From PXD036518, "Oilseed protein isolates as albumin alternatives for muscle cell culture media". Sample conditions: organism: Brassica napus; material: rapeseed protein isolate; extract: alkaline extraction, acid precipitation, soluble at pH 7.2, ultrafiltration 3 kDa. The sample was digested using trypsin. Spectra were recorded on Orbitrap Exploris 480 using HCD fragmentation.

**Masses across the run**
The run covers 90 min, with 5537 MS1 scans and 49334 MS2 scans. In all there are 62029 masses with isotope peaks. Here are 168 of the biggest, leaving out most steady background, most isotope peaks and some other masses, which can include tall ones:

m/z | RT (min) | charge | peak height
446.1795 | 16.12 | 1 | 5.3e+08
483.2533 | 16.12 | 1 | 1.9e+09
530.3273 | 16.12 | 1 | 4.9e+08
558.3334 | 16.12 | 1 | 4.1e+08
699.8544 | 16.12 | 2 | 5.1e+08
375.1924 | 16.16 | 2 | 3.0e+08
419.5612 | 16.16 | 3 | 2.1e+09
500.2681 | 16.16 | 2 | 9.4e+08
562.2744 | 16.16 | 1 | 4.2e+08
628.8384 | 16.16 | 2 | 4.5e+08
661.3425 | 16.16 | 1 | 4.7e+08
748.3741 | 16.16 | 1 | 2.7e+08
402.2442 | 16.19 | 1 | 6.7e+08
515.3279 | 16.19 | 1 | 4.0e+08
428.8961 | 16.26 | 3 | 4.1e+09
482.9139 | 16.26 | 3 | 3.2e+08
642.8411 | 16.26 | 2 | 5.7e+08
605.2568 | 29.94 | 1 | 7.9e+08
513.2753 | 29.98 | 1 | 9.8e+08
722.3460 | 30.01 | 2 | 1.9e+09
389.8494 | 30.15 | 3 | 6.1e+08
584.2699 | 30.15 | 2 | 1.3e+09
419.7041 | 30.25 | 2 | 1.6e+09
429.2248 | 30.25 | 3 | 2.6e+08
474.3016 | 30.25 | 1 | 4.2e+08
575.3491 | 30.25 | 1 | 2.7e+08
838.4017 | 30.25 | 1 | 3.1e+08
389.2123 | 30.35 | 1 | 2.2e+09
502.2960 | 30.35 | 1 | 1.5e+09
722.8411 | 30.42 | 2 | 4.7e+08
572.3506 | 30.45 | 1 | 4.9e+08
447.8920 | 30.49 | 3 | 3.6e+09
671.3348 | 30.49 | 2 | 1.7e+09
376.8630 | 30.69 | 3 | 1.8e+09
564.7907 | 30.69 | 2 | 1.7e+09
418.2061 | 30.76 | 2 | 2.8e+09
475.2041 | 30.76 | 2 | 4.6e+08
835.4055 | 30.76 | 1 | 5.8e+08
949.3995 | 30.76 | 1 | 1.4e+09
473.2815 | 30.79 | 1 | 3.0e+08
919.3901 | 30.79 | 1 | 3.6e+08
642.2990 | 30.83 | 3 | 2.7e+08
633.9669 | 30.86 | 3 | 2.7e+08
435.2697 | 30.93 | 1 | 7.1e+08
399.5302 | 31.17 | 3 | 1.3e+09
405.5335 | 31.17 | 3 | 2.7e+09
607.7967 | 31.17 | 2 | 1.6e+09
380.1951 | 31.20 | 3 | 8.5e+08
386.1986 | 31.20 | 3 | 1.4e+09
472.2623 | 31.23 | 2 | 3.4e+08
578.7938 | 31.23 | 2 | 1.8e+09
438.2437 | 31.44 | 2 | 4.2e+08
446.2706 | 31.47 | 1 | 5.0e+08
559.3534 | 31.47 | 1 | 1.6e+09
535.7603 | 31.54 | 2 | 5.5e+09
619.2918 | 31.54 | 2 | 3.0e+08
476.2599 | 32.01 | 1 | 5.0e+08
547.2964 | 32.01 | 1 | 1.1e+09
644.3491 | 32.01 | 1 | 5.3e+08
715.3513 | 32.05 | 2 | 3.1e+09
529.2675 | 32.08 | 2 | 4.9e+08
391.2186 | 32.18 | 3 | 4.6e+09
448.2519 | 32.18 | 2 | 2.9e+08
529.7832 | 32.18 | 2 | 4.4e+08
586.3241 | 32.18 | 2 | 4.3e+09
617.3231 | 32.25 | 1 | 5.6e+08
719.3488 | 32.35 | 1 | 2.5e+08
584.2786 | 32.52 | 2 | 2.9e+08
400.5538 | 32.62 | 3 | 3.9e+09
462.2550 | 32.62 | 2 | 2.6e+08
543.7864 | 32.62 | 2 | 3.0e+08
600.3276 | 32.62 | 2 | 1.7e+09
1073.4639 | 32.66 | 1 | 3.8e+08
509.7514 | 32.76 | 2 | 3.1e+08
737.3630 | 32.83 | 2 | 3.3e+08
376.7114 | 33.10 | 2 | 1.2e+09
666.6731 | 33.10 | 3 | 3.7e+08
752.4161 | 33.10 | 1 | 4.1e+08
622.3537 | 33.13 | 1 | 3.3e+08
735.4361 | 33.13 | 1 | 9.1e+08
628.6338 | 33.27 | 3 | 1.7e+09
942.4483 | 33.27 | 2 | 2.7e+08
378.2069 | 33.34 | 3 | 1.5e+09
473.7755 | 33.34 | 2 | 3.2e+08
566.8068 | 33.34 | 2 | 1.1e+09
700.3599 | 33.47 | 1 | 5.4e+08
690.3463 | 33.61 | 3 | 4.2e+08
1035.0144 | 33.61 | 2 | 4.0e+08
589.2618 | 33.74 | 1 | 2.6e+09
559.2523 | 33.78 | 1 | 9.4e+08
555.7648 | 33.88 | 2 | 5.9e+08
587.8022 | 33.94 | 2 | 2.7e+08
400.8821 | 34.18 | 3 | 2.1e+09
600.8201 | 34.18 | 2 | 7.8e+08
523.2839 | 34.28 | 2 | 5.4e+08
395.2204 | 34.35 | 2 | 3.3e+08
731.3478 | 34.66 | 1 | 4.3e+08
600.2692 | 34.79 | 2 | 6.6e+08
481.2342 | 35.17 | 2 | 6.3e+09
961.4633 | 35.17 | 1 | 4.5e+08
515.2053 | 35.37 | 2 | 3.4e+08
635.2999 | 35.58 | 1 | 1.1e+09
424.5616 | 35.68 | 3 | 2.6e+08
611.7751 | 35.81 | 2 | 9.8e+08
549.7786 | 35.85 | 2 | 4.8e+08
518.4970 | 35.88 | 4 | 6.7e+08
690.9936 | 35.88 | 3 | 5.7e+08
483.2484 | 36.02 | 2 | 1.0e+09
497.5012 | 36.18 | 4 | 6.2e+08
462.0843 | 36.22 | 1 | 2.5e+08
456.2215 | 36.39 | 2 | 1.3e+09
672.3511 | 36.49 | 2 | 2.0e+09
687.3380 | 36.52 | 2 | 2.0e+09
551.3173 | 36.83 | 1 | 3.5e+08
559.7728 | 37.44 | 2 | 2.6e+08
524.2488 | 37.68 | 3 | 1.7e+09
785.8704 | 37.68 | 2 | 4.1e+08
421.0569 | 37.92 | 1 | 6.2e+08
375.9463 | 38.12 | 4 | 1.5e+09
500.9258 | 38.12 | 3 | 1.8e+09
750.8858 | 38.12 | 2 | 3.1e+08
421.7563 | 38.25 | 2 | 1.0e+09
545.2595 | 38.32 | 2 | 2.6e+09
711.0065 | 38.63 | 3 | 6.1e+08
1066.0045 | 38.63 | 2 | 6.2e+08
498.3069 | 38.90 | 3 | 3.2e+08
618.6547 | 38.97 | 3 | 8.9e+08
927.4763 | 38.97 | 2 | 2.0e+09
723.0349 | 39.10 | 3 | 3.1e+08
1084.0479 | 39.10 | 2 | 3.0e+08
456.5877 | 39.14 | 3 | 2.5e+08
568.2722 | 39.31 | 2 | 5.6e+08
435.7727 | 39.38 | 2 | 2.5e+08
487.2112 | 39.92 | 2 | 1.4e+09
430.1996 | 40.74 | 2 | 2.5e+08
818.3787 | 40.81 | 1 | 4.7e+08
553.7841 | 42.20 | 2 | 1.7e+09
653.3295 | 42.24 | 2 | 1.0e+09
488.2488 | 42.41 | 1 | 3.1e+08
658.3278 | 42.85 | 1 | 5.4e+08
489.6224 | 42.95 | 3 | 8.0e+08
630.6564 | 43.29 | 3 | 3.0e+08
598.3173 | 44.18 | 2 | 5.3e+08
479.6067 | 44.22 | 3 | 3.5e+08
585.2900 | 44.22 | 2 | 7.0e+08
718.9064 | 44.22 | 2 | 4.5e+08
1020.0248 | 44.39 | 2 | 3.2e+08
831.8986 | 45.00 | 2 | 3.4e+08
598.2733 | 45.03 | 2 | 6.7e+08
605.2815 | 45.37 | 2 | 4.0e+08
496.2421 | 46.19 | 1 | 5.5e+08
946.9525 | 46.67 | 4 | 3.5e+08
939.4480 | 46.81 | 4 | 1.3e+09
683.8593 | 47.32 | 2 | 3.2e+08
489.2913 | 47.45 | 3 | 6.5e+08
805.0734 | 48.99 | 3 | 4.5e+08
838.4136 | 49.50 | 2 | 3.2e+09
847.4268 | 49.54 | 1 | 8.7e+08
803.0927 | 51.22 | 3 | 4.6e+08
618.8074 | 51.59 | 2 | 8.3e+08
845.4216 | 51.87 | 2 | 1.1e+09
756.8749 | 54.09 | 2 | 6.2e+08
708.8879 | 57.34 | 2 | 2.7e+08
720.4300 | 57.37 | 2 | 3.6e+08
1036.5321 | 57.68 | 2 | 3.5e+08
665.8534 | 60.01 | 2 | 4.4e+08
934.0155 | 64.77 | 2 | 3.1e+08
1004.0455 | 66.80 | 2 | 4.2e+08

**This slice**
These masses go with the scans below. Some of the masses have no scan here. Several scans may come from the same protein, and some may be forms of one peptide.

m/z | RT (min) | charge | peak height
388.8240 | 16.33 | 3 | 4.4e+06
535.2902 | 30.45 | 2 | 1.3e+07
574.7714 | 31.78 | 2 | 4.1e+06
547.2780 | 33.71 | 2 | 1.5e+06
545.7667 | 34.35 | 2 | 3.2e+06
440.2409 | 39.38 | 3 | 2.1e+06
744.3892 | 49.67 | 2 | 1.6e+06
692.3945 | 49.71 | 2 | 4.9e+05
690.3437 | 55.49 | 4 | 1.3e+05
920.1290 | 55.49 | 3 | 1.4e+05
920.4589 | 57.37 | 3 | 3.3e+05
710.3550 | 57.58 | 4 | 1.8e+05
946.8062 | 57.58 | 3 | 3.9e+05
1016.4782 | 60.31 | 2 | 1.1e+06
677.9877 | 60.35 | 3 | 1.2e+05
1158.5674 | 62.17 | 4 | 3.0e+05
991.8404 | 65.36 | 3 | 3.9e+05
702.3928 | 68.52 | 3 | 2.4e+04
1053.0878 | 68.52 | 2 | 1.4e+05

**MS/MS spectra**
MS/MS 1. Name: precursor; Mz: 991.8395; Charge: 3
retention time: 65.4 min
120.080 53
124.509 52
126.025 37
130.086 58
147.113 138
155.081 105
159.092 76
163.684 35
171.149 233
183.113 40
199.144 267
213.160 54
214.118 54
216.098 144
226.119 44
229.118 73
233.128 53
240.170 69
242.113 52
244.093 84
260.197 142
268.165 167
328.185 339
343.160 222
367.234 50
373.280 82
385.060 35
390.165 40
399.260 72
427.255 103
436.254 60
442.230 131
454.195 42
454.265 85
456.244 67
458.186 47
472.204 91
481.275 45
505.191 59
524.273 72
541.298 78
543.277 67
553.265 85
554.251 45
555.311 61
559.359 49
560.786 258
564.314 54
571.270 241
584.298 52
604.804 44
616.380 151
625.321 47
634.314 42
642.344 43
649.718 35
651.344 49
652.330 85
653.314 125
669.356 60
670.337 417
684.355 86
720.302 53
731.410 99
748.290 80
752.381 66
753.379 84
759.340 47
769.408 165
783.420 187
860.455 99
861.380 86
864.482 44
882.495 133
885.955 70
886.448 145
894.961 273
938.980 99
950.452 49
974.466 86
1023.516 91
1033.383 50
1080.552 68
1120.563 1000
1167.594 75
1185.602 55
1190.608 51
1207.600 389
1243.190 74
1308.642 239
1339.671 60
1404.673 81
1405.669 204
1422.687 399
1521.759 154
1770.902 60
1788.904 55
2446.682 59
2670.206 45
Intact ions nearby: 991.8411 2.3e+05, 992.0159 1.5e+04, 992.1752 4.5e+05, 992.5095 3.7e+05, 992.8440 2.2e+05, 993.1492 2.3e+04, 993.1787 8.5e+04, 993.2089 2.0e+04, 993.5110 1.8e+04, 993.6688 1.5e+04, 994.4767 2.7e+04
Ranked matches:
* VVEVNEVLSESPGLVNTSPYEDGWIIK, 0.99
What each peak is: 147.113 = y1, 260.197 = y2, 373.280 = y3, 559.359 = y4, 616.380 = y5, 731.410 = y6, 860.455 = y7, 1023.516 = y8, 1120.563 = y9, 560.786 = y9(2+), 1207.600 = y10, 1308.642 = y11, 1422.687 = y12, 1521.759 = y13, 1788.904 = y16, 894.961 = y16(2+), 199.144 = b2, 328.185 = b3, 427.255 = b4, 541.298 = b5, 670.337 = b6, 769.408 = b7, 882.495 = b8, 1185.602 = b11, 1339.671 = b13, 130.086 = y1-17, 1404.673 = y12-18, 1405.669 = y12-17, 1770.902 = y16-18, 885.955 = y16-18(2+), 886.448 = y16-17(2+), 524.273 = b5-17, 652.330 = b6-18, 653.314 = b6-17, 752.381 = b7-17, 864.482 = b8-18, 1080.552 = b10-18, 1167.594 = b11-18, 171.149 = a2, 399.260 = a4, 642.344 = a6, 155.081 = int. PG, 213.160 = int. VL, 214.118 = int. VN, 216.098 = int. NT, 229.118 = int. VE, 242.113 = int. SPG, 244.093 = int. NE, 268.165 = int. PGL, 343.160 = int. EVN, 367.234 = int. PGLV, 390.165 = int. PYE, 442.230 = int. VEVN, 456.244 = int. NEVL, 472.204 = int. EVNE, 481.275 = int. PGLVN, 505.191 = int. PYED, 748.290 = int. PYEDGW, 159.092 = Imm-W

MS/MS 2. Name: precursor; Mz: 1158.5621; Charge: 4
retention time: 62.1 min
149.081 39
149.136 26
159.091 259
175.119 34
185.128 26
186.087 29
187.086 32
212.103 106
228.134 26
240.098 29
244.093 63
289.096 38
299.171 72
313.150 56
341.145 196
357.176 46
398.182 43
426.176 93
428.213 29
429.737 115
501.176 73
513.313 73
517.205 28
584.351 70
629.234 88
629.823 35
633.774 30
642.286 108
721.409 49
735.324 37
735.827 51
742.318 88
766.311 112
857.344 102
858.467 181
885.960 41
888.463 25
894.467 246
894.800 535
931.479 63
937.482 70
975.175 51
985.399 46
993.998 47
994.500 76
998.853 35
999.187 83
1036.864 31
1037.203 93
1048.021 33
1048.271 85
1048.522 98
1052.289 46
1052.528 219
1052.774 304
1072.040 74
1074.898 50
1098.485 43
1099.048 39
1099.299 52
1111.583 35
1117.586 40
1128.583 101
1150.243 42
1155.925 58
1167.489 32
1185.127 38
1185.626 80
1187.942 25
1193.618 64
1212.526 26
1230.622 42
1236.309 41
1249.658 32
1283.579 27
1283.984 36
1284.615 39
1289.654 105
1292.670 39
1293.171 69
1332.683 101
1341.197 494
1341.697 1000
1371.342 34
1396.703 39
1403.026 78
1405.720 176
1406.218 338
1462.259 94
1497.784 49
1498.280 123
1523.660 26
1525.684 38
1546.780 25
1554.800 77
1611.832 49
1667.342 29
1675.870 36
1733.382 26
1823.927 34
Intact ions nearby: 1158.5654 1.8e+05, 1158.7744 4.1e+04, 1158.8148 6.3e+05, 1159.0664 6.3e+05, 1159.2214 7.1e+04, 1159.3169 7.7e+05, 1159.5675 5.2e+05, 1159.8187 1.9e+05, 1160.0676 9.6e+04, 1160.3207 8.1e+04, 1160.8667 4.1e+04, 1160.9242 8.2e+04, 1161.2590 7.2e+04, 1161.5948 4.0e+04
Ranked matches: unidentified

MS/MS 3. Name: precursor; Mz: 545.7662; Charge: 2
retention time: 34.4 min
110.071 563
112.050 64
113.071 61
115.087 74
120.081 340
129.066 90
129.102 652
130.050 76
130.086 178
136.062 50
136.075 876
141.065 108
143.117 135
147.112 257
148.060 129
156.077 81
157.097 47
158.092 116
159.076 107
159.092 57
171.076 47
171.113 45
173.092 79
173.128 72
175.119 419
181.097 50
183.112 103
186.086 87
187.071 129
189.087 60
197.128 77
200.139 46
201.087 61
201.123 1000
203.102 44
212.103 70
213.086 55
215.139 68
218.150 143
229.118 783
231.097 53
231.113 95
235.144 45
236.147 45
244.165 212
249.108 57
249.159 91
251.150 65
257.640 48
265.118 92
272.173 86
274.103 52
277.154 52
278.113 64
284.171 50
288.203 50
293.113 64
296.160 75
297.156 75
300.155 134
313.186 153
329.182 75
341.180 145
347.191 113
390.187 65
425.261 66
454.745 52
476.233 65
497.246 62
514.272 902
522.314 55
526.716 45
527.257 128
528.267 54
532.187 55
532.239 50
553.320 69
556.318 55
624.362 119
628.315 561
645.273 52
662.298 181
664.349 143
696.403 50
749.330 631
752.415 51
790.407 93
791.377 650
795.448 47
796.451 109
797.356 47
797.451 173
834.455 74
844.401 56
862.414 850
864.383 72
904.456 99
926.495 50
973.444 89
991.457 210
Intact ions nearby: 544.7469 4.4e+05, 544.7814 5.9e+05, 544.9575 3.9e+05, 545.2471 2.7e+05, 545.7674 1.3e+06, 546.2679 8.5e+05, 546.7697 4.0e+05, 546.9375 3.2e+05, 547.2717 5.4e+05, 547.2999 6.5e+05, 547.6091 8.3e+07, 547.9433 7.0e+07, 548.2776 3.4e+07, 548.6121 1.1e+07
Ranked matches:
* VELSDAEEAK, 0.99
What each peak is: 147.112 = y1, 218.150 = y2, 347.191 = y3, 476.233 = y4, 662.298 = y6, 749.330 = y7, 862.414 = y8, 991.457 = y9, 229.118 = b2, 129.102 = y1-18, 130.086 = y1-17, 200.139 = y2-18, 329.182 = y3-18, 645.273 = y6-17, 844.401 = y8-18, 973.444 = y9-18, 201.123 = a2, 274.103 = int. SDA

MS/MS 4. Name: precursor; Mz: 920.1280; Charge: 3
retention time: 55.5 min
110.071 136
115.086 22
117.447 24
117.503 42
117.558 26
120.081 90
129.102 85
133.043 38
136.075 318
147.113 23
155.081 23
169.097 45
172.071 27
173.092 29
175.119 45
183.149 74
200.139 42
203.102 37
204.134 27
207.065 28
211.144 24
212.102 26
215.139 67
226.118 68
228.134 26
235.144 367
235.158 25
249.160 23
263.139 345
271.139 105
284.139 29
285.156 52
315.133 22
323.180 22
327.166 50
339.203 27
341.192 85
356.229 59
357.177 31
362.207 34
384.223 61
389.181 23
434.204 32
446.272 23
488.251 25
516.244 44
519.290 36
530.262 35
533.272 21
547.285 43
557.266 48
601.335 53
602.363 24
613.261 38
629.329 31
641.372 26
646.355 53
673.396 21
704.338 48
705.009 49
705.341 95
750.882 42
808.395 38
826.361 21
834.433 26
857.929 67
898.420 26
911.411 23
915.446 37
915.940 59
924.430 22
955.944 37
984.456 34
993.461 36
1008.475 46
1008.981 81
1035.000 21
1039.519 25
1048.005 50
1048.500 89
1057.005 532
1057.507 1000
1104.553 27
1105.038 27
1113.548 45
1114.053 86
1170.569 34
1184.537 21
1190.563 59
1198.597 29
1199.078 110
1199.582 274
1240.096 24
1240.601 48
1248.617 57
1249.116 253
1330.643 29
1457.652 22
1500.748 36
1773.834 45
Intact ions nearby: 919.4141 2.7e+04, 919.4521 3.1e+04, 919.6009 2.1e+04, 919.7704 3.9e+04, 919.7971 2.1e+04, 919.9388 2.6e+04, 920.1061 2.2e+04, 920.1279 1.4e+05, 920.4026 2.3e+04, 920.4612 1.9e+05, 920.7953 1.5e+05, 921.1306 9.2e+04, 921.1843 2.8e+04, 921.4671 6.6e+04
Ranked matches:
* VYVGNLPWDVDNGRLEQVFSEHGK, 0.99
What each peak is: 147.113 = y1, 204.134 = y2, 341.192 = y3, 557.266 = y5, 704.338 = y6, 1500.748 = y13, 750.882 = y13(2+), 808.395 = y14(2+), 857.929 = y15(2+), 915.446 = y16(2+), 1008.475 = y17(2+), 1057.005 = y18(2+), 1113.548 = y19(2+), 1170.569 = y20(2+), 1199.078 = y21(2+), 1248.617 = y22(2+), 263.139 = b2, 362.207 = b3, 533.272 = b5, 646.355 = b6, 129.102 = y1-18, 323.180 = y3-18, 1048.005 = y18-18(2+), 1048.500 = y18-17(2+), 1104.553 = y19-18(2+), 1105.038 = y19-17(2+), 1190.563 = y21-17(2+), 1240.096 = y22-17(2+), 516.244 = b5-17, 629.329 = b6-17, 1240.601 = b11-18, 235.144 = a2, 172.071 = int. GN, 183.149 = int. LP-28, 200.139 = int. NL-28, 211.144 = int. LP, 228.134 = int. NL, 271.139 = int. VGN, 284.139 = int. PW, 285.156 = int. GNL, 357.177 = int. EQV, 384.223 = int. VGNL, 434.204 = int. YVGN, 613.261 = int. PWDVD, 110.071 = Imm-H, 120.081 = Imm-F, 136.075 = Imm-Y, 915.940 = y16(2+) M+1, 1008.981 = y17(2+) M+1, 1057.507 = y18(2+) M+1, 1114.053 = y19(2+) M+1, 1199.582 = y21(2+) M+1

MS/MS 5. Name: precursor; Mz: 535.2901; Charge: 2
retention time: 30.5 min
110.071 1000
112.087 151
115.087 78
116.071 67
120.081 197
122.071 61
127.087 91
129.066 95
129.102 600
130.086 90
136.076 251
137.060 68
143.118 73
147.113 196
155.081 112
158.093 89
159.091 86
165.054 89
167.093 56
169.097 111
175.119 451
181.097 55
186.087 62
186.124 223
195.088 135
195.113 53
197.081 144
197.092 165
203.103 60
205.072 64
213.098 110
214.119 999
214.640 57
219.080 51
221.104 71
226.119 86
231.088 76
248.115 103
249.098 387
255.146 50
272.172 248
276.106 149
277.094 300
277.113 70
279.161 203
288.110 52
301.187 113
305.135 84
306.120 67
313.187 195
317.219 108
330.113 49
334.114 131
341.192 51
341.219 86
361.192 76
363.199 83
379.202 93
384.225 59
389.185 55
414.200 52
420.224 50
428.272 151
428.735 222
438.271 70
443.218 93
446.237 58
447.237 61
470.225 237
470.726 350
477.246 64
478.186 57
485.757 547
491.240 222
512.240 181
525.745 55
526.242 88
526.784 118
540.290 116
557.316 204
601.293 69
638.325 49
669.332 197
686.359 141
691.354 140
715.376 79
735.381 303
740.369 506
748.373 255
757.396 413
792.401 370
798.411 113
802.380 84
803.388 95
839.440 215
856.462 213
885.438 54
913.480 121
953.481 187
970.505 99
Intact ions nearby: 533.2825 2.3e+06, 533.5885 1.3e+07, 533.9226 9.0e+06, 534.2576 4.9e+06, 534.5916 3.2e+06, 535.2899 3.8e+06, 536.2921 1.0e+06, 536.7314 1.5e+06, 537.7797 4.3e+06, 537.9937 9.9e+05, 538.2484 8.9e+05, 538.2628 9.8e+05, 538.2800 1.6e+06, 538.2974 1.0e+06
Ranked matches:
* VNVAEERPR, 0.99
What each peak is: 175.119 = y1, 272.172 = y2, 428.272 = y3, 557.316 = y4, 279.161 = y4(2+), 686.359 = y5, 757.396 = y6, 379.202 = y6(2+), 856.462 = y7, 428.735 = y7(2+), 970.505 = y8, 485.757 = y8(2+), 214.119 = b2, 313.187 = b3, 384.225 = b4, 798.411 = b7, 158.093 = y1-17, 255.146 = y2-17, 540.290 = y4-17, 669.332 = y5-17, 740.369 = y6-17, 839.440 = y7-17, 420.224 = y7-17(2+), 953.481 = y8-17, 477.246 = y8-17(2+), 197.092 = b2-17, 186.124 = a2, 414.200 = int. NVAE, 112.087 = Imm-R-17

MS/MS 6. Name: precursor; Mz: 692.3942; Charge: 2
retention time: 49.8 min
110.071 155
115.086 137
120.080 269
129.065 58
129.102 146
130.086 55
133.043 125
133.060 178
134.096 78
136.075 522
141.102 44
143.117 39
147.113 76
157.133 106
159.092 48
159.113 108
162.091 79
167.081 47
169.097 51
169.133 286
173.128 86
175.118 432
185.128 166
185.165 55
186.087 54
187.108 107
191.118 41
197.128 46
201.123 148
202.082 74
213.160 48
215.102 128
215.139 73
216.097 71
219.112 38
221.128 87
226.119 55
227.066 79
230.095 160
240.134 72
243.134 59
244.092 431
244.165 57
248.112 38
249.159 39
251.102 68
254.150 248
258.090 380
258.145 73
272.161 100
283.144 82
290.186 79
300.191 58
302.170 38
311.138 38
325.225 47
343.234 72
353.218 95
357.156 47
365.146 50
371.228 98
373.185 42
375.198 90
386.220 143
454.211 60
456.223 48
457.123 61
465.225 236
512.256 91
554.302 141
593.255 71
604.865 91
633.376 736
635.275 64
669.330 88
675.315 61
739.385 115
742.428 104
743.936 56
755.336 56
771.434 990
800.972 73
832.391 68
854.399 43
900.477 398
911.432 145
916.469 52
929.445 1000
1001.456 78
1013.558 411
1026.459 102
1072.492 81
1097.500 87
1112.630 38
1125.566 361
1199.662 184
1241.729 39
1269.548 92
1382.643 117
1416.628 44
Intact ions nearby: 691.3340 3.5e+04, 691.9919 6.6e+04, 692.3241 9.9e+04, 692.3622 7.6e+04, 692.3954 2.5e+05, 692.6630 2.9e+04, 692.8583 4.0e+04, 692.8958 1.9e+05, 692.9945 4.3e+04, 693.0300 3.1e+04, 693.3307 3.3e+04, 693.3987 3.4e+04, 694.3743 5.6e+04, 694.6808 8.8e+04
Ranked matches:
* IASVLEPGETVLR, 0.90
What each peak is: 175.118 = y1, 771.434 = y7, 386.220 = y7(2+), 900.477 = y8, 1013.558 = y9, 1112.630 = y10, 1199.662 = y11, 185.128 = b2, 272.161 = b3, 371.228 = b4, 254.150 = b3-18, 353.218 = b4-18, 157.133 = a2, 244.165 = a3, 343.234 = a4, 240.134 = int. ASV-18, 258.145 = int. ASV, 300.191 = int. SVL

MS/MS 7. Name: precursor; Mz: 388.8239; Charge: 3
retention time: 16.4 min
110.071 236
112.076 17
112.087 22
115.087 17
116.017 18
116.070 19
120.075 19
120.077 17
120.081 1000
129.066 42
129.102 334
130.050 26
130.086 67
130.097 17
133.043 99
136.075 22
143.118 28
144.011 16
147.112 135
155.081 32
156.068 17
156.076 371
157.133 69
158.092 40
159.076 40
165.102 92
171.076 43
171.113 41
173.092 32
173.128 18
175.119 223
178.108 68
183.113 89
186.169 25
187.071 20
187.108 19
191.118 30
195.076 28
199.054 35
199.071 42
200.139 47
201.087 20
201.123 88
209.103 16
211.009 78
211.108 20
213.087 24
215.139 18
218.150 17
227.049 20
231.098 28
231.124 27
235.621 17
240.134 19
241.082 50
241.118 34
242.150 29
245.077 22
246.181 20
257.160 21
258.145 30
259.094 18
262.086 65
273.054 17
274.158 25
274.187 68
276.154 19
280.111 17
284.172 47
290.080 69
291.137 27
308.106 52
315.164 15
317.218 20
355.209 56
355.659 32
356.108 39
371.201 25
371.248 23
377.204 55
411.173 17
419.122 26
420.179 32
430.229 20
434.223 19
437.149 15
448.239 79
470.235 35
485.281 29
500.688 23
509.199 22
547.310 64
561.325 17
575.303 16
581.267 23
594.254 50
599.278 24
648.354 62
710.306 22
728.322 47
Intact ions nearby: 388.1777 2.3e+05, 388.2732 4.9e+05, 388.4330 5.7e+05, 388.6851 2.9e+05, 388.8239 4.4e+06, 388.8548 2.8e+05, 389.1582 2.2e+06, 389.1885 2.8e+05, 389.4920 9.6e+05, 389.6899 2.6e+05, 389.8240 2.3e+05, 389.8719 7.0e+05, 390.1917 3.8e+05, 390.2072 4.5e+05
Ranked matches:
* FC[Carbamidomethyl]EEEDAKH, 0.99
What each peak is: 156.076 = y1, 284.172 = y2, 355.209 = y3, 178.108 = y3(2+), 470.235 = y4, 235.621 = y4(2+), 599.278 = y5, 728.322 = y6, 509.199 = y8(2+), 308.106 = b2, 437.149 = b3, 581.267 = y5-18, 291.137 = y5-18(2+), 710.306 = y6-18, 355.659 = y6-18(2+), 420.179 = y7-18(2+), 500.688 = y8-17(2+), 280.111 = a2, 315.164 = int. DAK, 419.122 = int. C[Carbamidomethyl]EE, 110.071 = Imm-H, 120.081 = Imm-F, 133.043 = Imm-C(cam)

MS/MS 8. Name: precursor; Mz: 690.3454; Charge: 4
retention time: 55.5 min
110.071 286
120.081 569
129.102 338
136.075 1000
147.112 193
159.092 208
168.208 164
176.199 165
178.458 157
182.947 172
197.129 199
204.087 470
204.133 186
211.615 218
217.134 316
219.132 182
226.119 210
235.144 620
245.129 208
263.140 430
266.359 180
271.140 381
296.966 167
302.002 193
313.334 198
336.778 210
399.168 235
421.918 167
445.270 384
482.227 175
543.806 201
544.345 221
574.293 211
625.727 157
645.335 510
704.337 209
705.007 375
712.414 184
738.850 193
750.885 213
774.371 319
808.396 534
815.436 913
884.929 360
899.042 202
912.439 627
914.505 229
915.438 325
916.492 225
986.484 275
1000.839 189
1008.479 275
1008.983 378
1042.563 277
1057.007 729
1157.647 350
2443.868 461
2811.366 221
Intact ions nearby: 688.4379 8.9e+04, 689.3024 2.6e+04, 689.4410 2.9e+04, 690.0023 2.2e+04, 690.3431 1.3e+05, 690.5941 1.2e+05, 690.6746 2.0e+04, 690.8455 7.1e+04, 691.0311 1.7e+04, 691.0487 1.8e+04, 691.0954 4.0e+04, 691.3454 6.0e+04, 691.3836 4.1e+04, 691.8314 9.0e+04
The same neutral mass as scan 4, at another charge and at about the same time. The peaks in common include that scan's y1, y2, y6, y13(2+), y14(2+), y16(2+), y17(2+) and y18(2+).
Ranked matches:
* VYVGNLPWDVDNGRLEQVFSEHGK, 0.90
What each peak is: 147.112 = y1, 204.133 = y2, 704.337 = y6, 750.885 = y13(2+), 808.396 = y14(2+), 915.438 = y16(2+), 1008.479 = y17(2+), 1057.007 = y18(2+), 705.007 = y18(3+), 263.140 = b2, 129.102 = y1-18, 245.129 = b2-18, 235.144 = a2, 271.140 = int. VGN, 399.168 = int. PWD, 110.071 = Imm-H, 120.081 = Imm-F, 136.075 = Imm-Y, 159.092 = Imm-W, 1008.983 = y17(2+) M+1

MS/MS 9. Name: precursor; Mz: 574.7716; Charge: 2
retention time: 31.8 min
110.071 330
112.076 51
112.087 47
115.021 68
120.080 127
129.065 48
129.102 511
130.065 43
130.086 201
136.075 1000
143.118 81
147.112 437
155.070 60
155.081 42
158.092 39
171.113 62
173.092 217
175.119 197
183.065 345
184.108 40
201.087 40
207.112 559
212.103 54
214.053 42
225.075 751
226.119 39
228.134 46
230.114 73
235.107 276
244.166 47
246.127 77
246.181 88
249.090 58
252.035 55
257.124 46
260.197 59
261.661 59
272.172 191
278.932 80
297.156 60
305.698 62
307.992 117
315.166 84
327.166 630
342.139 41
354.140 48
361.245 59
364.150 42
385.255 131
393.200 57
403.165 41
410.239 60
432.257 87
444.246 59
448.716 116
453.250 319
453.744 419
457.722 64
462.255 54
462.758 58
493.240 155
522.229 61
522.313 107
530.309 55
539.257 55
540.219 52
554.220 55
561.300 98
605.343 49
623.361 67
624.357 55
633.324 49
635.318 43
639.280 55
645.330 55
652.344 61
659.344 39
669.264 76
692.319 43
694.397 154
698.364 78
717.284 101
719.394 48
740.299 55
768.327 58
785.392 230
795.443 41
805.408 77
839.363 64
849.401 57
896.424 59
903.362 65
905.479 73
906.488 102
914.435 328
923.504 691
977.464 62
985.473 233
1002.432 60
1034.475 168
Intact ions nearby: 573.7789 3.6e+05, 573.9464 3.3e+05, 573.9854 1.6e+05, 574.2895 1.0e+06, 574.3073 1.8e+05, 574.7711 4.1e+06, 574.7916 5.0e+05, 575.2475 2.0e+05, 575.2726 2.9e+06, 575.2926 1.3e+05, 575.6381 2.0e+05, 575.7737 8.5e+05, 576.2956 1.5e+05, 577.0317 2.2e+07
Ranked matches:
* YAESHEWVK, 0.99
What each peak is: 147.112 = y1, 246.181 = y2, 432.257 = y3, 561.300 = y4, 698.364 = y5, 785.392 = y6, 393.200 = y6(2+), 914.435 = y7, 457.722 = y7(2+), 985.473 = y8, 493.240 = y8(2+), 235.107 = b2, 364.150 = b3, 717.284 = b6, 903.362 = b7, 1002.432 = b8, 129.102 = y1-18, 130.086 = y1-17, 896.424 = y7-18, 448.716 = y7-18(2+), 207.112 = a2, 354.140 = int. ESH, 540.219 = int. SHEW, 110.071 = Imm-H, 136.075 = Imm-Y

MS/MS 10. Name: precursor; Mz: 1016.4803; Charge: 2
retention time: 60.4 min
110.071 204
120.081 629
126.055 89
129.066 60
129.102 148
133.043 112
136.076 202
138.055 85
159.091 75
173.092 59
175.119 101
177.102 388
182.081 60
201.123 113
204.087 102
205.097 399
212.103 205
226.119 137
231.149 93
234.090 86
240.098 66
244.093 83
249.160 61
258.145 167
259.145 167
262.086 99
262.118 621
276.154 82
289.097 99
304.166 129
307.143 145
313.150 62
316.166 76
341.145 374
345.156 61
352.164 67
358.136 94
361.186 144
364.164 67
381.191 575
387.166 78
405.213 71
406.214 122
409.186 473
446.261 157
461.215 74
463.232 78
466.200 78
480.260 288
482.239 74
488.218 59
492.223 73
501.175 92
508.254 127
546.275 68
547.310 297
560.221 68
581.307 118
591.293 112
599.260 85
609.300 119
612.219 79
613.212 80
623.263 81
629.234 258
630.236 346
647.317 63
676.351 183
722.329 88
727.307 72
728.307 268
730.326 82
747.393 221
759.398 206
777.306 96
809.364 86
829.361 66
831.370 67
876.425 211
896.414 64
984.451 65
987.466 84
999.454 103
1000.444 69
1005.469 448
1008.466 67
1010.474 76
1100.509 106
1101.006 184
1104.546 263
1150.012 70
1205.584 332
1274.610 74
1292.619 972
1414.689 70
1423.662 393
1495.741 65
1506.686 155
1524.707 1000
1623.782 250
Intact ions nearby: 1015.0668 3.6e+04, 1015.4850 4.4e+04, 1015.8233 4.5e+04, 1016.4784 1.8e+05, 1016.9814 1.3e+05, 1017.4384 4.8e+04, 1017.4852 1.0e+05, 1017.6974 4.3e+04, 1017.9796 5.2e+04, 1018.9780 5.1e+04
Ranked matches:
* GFGFVTMSTVEEAETAVEK, 0.99
What each peak is: 276.154 = y2, 446.261 = y4, 547.310 = y5, 676.351 = y6, 747.393 = y7, 876.425 = y8, 1005.469 = y9, 1104.546 = y10, 1205.584 = y11, 1292.619 = y12, 1423.662 = y13, 1524.707 = y14, 1623.782 = y15, 205.097 = b2, 262.118 = b3, 409.186 = b4, 508.254 = b5, 609.300 = b6, 129.102 = y1-18, 258.145 = y2-18, 987.466 = y9-18, 1274.610 = y12-18, 1506.686 = y14-18, 591.293 = b6-18, 722.329 = b7-18, 809.364 = b8-18, 177.102 = a2, 381.191 = a4, 480.260 = a5, 581.307 = a6, 173.092 = int. TA, 201.123 = int. VT, 304.166 = int. GFV, 352.164 = int. FGF, 405.213 = int. GFVT, 120.081 = Imm-F

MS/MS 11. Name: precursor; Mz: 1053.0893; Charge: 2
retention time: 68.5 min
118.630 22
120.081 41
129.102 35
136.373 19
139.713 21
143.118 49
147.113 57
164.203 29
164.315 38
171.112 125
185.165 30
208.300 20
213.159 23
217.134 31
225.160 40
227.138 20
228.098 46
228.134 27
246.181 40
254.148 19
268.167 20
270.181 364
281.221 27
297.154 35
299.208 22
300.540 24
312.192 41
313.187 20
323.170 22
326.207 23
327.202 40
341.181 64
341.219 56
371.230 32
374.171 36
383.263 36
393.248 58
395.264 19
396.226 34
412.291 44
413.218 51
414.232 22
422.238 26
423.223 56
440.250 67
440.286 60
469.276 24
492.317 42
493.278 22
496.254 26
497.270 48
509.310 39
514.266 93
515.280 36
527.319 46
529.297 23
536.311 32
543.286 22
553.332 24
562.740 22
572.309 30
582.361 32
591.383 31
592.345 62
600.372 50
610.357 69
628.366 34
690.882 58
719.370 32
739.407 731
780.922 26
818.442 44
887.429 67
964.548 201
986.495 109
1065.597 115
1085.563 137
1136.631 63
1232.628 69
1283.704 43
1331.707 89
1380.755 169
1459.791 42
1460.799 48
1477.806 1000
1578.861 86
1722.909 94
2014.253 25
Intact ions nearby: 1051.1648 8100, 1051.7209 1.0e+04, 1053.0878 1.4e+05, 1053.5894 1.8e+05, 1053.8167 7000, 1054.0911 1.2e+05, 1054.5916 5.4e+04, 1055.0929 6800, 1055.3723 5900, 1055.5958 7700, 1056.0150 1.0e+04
Ranked matches:
* GLVLGSTPPFATPFEVVFVK, 0.99
What each peak is: 147.113 = y1, 246.181 = y2, 393.248 = y3, 492.317 = y4, 591.383 = y5, 964.548 = y8, 1065.597 = y9, 1136.631 = y10, 1283.704 = y11, 1380.755 = y12, 690.882 = y12(2+), 1477.806 = y13, 739.407 = y13(2+), 1578.861 = y14, 1722.909 = y16, 171.112 = b2, 270.181 = b3, 383.263 = b4, 440.286 = b5, 527.319 = b6, 628.366 = b7, 129.102 = y1-18, 1459.791 = y13-18, 780.922 = y14-18(2+), 509.310 = b6-18, 610.357 = b7-18, 143.118 = a2, 412.291 = a5, 600.372 = a7, 185.165 = int. LV-28, 213.159 = int. LV, 374.171 = int. PFE, 413.218 = int. PPFA, 514.266 = int. PPFAT, 572.309 = int. PFEVV, 120.081 = Imm-F, 1460.799 = y13-18 M+1

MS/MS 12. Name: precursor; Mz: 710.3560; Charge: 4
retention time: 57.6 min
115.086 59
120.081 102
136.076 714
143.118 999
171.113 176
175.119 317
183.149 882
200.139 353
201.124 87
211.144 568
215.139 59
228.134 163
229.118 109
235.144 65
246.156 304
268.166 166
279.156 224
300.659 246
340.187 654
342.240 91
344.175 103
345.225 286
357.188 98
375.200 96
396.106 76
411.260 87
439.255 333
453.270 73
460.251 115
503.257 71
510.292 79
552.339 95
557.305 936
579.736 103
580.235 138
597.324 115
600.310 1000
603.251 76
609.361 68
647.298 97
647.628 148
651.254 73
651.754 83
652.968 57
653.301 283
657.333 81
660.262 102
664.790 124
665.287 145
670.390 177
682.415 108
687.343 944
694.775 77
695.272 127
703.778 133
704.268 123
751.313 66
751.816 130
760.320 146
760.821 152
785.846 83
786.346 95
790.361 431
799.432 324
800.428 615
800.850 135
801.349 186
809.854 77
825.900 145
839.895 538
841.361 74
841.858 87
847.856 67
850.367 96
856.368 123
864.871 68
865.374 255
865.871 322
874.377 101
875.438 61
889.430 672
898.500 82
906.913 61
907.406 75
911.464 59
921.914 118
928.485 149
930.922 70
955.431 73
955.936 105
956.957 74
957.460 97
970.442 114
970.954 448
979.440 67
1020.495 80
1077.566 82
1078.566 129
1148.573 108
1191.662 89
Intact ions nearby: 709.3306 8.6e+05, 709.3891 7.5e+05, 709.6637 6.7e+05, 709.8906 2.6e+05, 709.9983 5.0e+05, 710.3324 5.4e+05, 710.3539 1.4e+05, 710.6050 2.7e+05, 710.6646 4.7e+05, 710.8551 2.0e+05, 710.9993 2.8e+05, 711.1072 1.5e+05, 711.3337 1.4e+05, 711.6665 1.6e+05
Ranked matches:
* ATFGITDHAQDHLGDVVYVELPDLGR, 0.90
What each peak is: 175.119 = y1, 345.225 = y3, 460.251 = y4, 557.305 = y5, 279.156 = y5(2+), 670.390 = y6, 799.432 = y7, 898.500 = y8, 790.361 = b15(2+), 839.895 = b16(2+), 889.430 = b17(2+), 970.954 = b18(2+), 1020.495 = b19(2+), 340.187 = int. ELP, 439.255 = int. VELP, 120.081 = Imm-F, 136.076 = Imm-Y

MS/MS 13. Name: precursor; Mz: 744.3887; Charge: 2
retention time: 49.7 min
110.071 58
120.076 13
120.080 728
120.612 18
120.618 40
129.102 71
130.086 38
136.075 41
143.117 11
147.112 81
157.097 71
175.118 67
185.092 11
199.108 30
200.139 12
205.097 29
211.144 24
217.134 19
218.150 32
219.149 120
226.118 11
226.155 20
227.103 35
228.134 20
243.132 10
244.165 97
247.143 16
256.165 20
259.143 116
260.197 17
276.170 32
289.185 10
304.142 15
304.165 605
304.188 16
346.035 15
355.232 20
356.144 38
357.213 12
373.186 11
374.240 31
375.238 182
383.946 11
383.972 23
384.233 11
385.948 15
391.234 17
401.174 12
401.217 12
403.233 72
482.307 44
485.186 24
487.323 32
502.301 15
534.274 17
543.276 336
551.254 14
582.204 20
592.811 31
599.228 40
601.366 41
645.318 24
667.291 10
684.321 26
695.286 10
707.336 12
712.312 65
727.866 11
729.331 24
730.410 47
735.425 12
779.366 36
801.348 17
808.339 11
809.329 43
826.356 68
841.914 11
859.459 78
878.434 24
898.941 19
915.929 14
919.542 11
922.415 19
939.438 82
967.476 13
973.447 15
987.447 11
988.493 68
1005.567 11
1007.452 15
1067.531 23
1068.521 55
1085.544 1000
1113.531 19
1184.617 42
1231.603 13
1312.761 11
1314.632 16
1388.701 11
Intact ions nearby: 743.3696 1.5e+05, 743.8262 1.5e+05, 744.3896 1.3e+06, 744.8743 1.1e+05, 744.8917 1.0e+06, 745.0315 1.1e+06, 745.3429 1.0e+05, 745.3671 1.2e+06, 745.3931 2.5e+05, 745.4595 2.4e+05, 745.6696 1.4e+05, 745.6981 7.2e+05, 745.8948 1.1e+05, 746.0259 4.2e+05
Ranked matches:
* VGFVPEEENLNIK, 0.99
What each peak is: 147.112 = y1, 260.197 = y2, 374.240 = y3, 487.323 = y4, 601.366 = y5, 730.410 = y6, 988.493 = y8, 1085.544 = y9, 543.276 = y9(2+), 1184.617 = y10, 592.811 = y10(2+), 1388.701 = y12, 157.097 = b2, 304.165 = b3, 403.233 = b4, 130.086 = y1-17, 357.213 = y3-17, 1067.531 = y9-18, 1068.521 = y9-17, 534.274 = y9-18(2+), 129.102 = a2, 276.170 = a3, 375.238 = a4, 199.108 = int. PE-28, 200.139 = int. NL-28, 205.097 = int. GF, 219.149 = int. FV-28, 227.103 = int. PE, 228.134 = int. NL, 247.143 = int. FV, 356.144 = int. PEE, 401.217 = int. GFVP, 485.186 = int. PEEE, 599.228 = int. PEEEN, 712.312 = int. PEEENL, 120.080 = Imm-F

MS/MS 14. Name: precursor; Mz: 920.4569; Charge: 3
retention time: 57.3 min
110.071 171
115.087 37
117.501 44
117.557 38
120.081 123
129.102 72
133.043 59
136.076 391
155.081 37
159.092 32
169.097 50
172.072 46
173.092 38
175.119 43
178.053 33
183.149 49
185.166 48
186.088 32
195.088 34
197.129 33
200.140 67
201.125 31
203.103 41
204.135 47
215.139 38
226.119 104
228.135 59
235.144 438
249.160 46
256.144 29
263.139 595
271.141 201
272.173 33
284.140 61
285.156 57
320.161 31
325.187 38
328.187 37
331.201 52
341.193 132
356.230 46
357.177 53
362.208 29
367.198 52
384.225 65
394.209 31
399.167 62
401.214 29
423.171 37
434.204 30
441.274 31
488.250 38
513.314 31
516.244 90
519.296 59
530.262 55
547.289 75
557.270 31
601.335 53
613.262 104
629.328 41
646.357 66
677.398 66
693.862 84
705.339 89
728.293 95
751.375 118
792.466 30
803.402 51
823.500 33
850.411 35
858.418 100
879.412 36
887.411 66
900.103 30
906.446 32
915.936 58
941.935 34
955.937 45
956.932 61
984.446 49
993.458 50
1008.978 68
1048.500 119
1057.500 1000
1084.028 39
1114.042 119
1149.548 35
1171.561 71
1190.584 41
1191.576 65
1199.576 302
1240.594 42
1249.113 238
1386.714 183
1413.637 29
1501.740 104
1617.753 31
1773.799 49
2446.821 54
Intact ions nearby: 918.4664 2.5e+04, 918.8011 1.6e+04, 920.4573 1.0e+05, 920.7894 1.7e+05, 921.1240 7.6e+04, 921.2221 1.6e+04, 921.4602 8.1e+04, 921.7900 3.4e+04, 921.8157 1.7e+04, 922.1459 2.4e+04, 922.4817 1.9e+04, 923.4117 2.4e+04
Against scan 4, this peptide measures about 0.99 Da heavier. The peaks in common include scan 4's b2, b3, b6, y2, y3 and y5. Moved by the same mass, divided by the ion's charge: scan 4's y13 to 1501.740, y13(2+) to 751.375, y15(2+) to 858.418, y16(2+) to 915.936, y17(2+) to 1008.978.
Ranked matches:
* VYVGNLPWDVDN[Deamidated]GRLEQVFSEHGK, 0.90
What each peak is: 204.135 = y2, 341.193 = y3, 557.270 = y5, 803.402 = y7, 1386.714 = y12, 693.862 = y12(2+), 1501.740 = y13, 751.375 = y13(2+), 858.418 = y15(2+), 915.936 = y16(2+), 1008.978 = y17(2+), 1057.500 = y18(2+), 1114.042 = y19(2+), 1199.576 = y21(2+), 1249.113 = y22(2+), 263.139 = b2, 362.208 = b3, 646.357 = b6, 129.102 = y1-18, 1048.500 = y18-18(2+), 401.214 = b4-18, 516.244 = b5-17, 629.328 = b6-17, 1240.594 = b11-18, 1413.637 = b13-17, 235.144 = a2, 172.072 = int. GN, 195.088 = int. HG, 200.140 = int. NL-28, 228.135 = int. NL, 256.144 = int. PW-28, 271.141 = int. VGN, 284.140 = int. PW, 285.156 = int. GNL, 320.161 = int. YVG, 325.187 = int. NLP, 357.177 = int. EQV, 384.225 = int. VGNL, 399.167 = int. PWD, 434.204 = int. YVGN, 613.262 = int. PWDVD, 728.293 = int. PWDVDN[Deamidated], 110.071 = Imm-H, 120.081 = Imm-F, 136.076 = Imm-Y, 159.092 = Imm-W

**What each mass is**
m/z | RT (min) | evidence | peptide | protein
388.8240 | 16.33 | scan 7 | FC[Carbamidomethyl]EEEDAKH | Glycine cleavage system H protein (A0A816VMF6)
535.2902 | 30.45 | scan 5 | VNVAEERPR | RRM domain-containing protein (A0ABQ8EJL5)
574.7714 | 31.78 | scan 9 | YAESHEWVK | Glycine cleavage system H protein (A0A816VMF6)
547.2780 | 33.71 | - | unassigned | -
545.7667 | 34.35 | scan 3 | VELSDAEEAK | Glycine cleavage system H protein (A0A816VMF6)
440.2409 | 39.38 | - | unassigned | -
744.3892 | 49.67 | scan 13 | VGFVPEEENLNIK | Uncharacterized protein (A0ABQ7Z6F8)
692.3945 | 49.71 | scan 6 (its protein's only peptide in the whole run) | IASVLEPGETVLR | OCRE domain-containing protein (A0ABQ7XZ94) (rests on one peptide)
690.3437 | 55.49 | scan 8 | VYVGNLPWDVDNGRLEQVFSEHGK | RRM domain-containing protein (A0ABQ8EJL5)
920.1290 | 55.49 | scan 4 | VYVGNLPWDVDNGRLEQVFSEHGK | RRM domain-containing protein (A0ABQ8EJL5)
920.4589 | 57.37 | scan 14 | VYVGNLPWDVDN[Deamidated]GRLEQVFSEHGK | RRM domain-containing protein (A0ABQ8EJL5)
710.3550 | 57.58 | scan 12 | ATFGITDHAQDHLGDVVYVELPDLGR | Glycine cleavage system H protein (A0A816VMF6)
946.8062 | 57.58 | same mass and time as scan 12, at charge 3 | ATFGITDHAQDHLGDVVYVELPDLGR | Glycine cleavage system H protein (A0A816VMF6)
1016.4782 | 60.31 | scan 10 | GFGFVTMSTVEEAETAVEK | RRM domain-containing protein (A0ABQ8EJL5)
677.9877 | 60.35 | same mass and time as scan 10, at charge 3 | GFGFVTMSTVEEAETAVEK | RRM domain-containing protein (A0ABQ8EJL5)
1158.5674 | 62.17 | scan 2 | unassigned | -
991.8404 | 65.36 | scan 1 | VVEVNEVLSESPGLVNTSPYEDGWIIK | Glycine cleavage system H protein (A0A816VMF6)
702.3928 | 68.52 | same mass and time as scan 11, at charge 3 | GLVLGSTPPFATPFEVVFVK | Uncharacterized protein (A0ABQ7Z6F8)
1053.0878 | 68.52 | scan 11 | GLVLGSTPPFATPFEVVFVK | Uncharacterized protein (A0ABQ7Z6F8)

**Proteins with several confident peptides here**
- Scans 1, 3, 7, 9 and 12: 5 peptides of Glycine cleavage system H protein (DARMORV10_A03P19430.1, A0A816VMF6). These scans cover residues 34-42, 48-73, 101-137 and 148-156 of its 156 residues.
- Scans 4, 5, 8, 10 and 14: 3 peptides of RRM domain-containing protein (HID58_001451, A0ABQ8EJL5). These scans cover residues 215-233, 269-292 and 340-348 of its 350 residues.
- Scans 11 and 13: 2 peptides of Uncharacterized protein (HID58_073154, A0ABQ7Z6F8). These scans cover residues 397-409 and 491-510 of its 524 residues.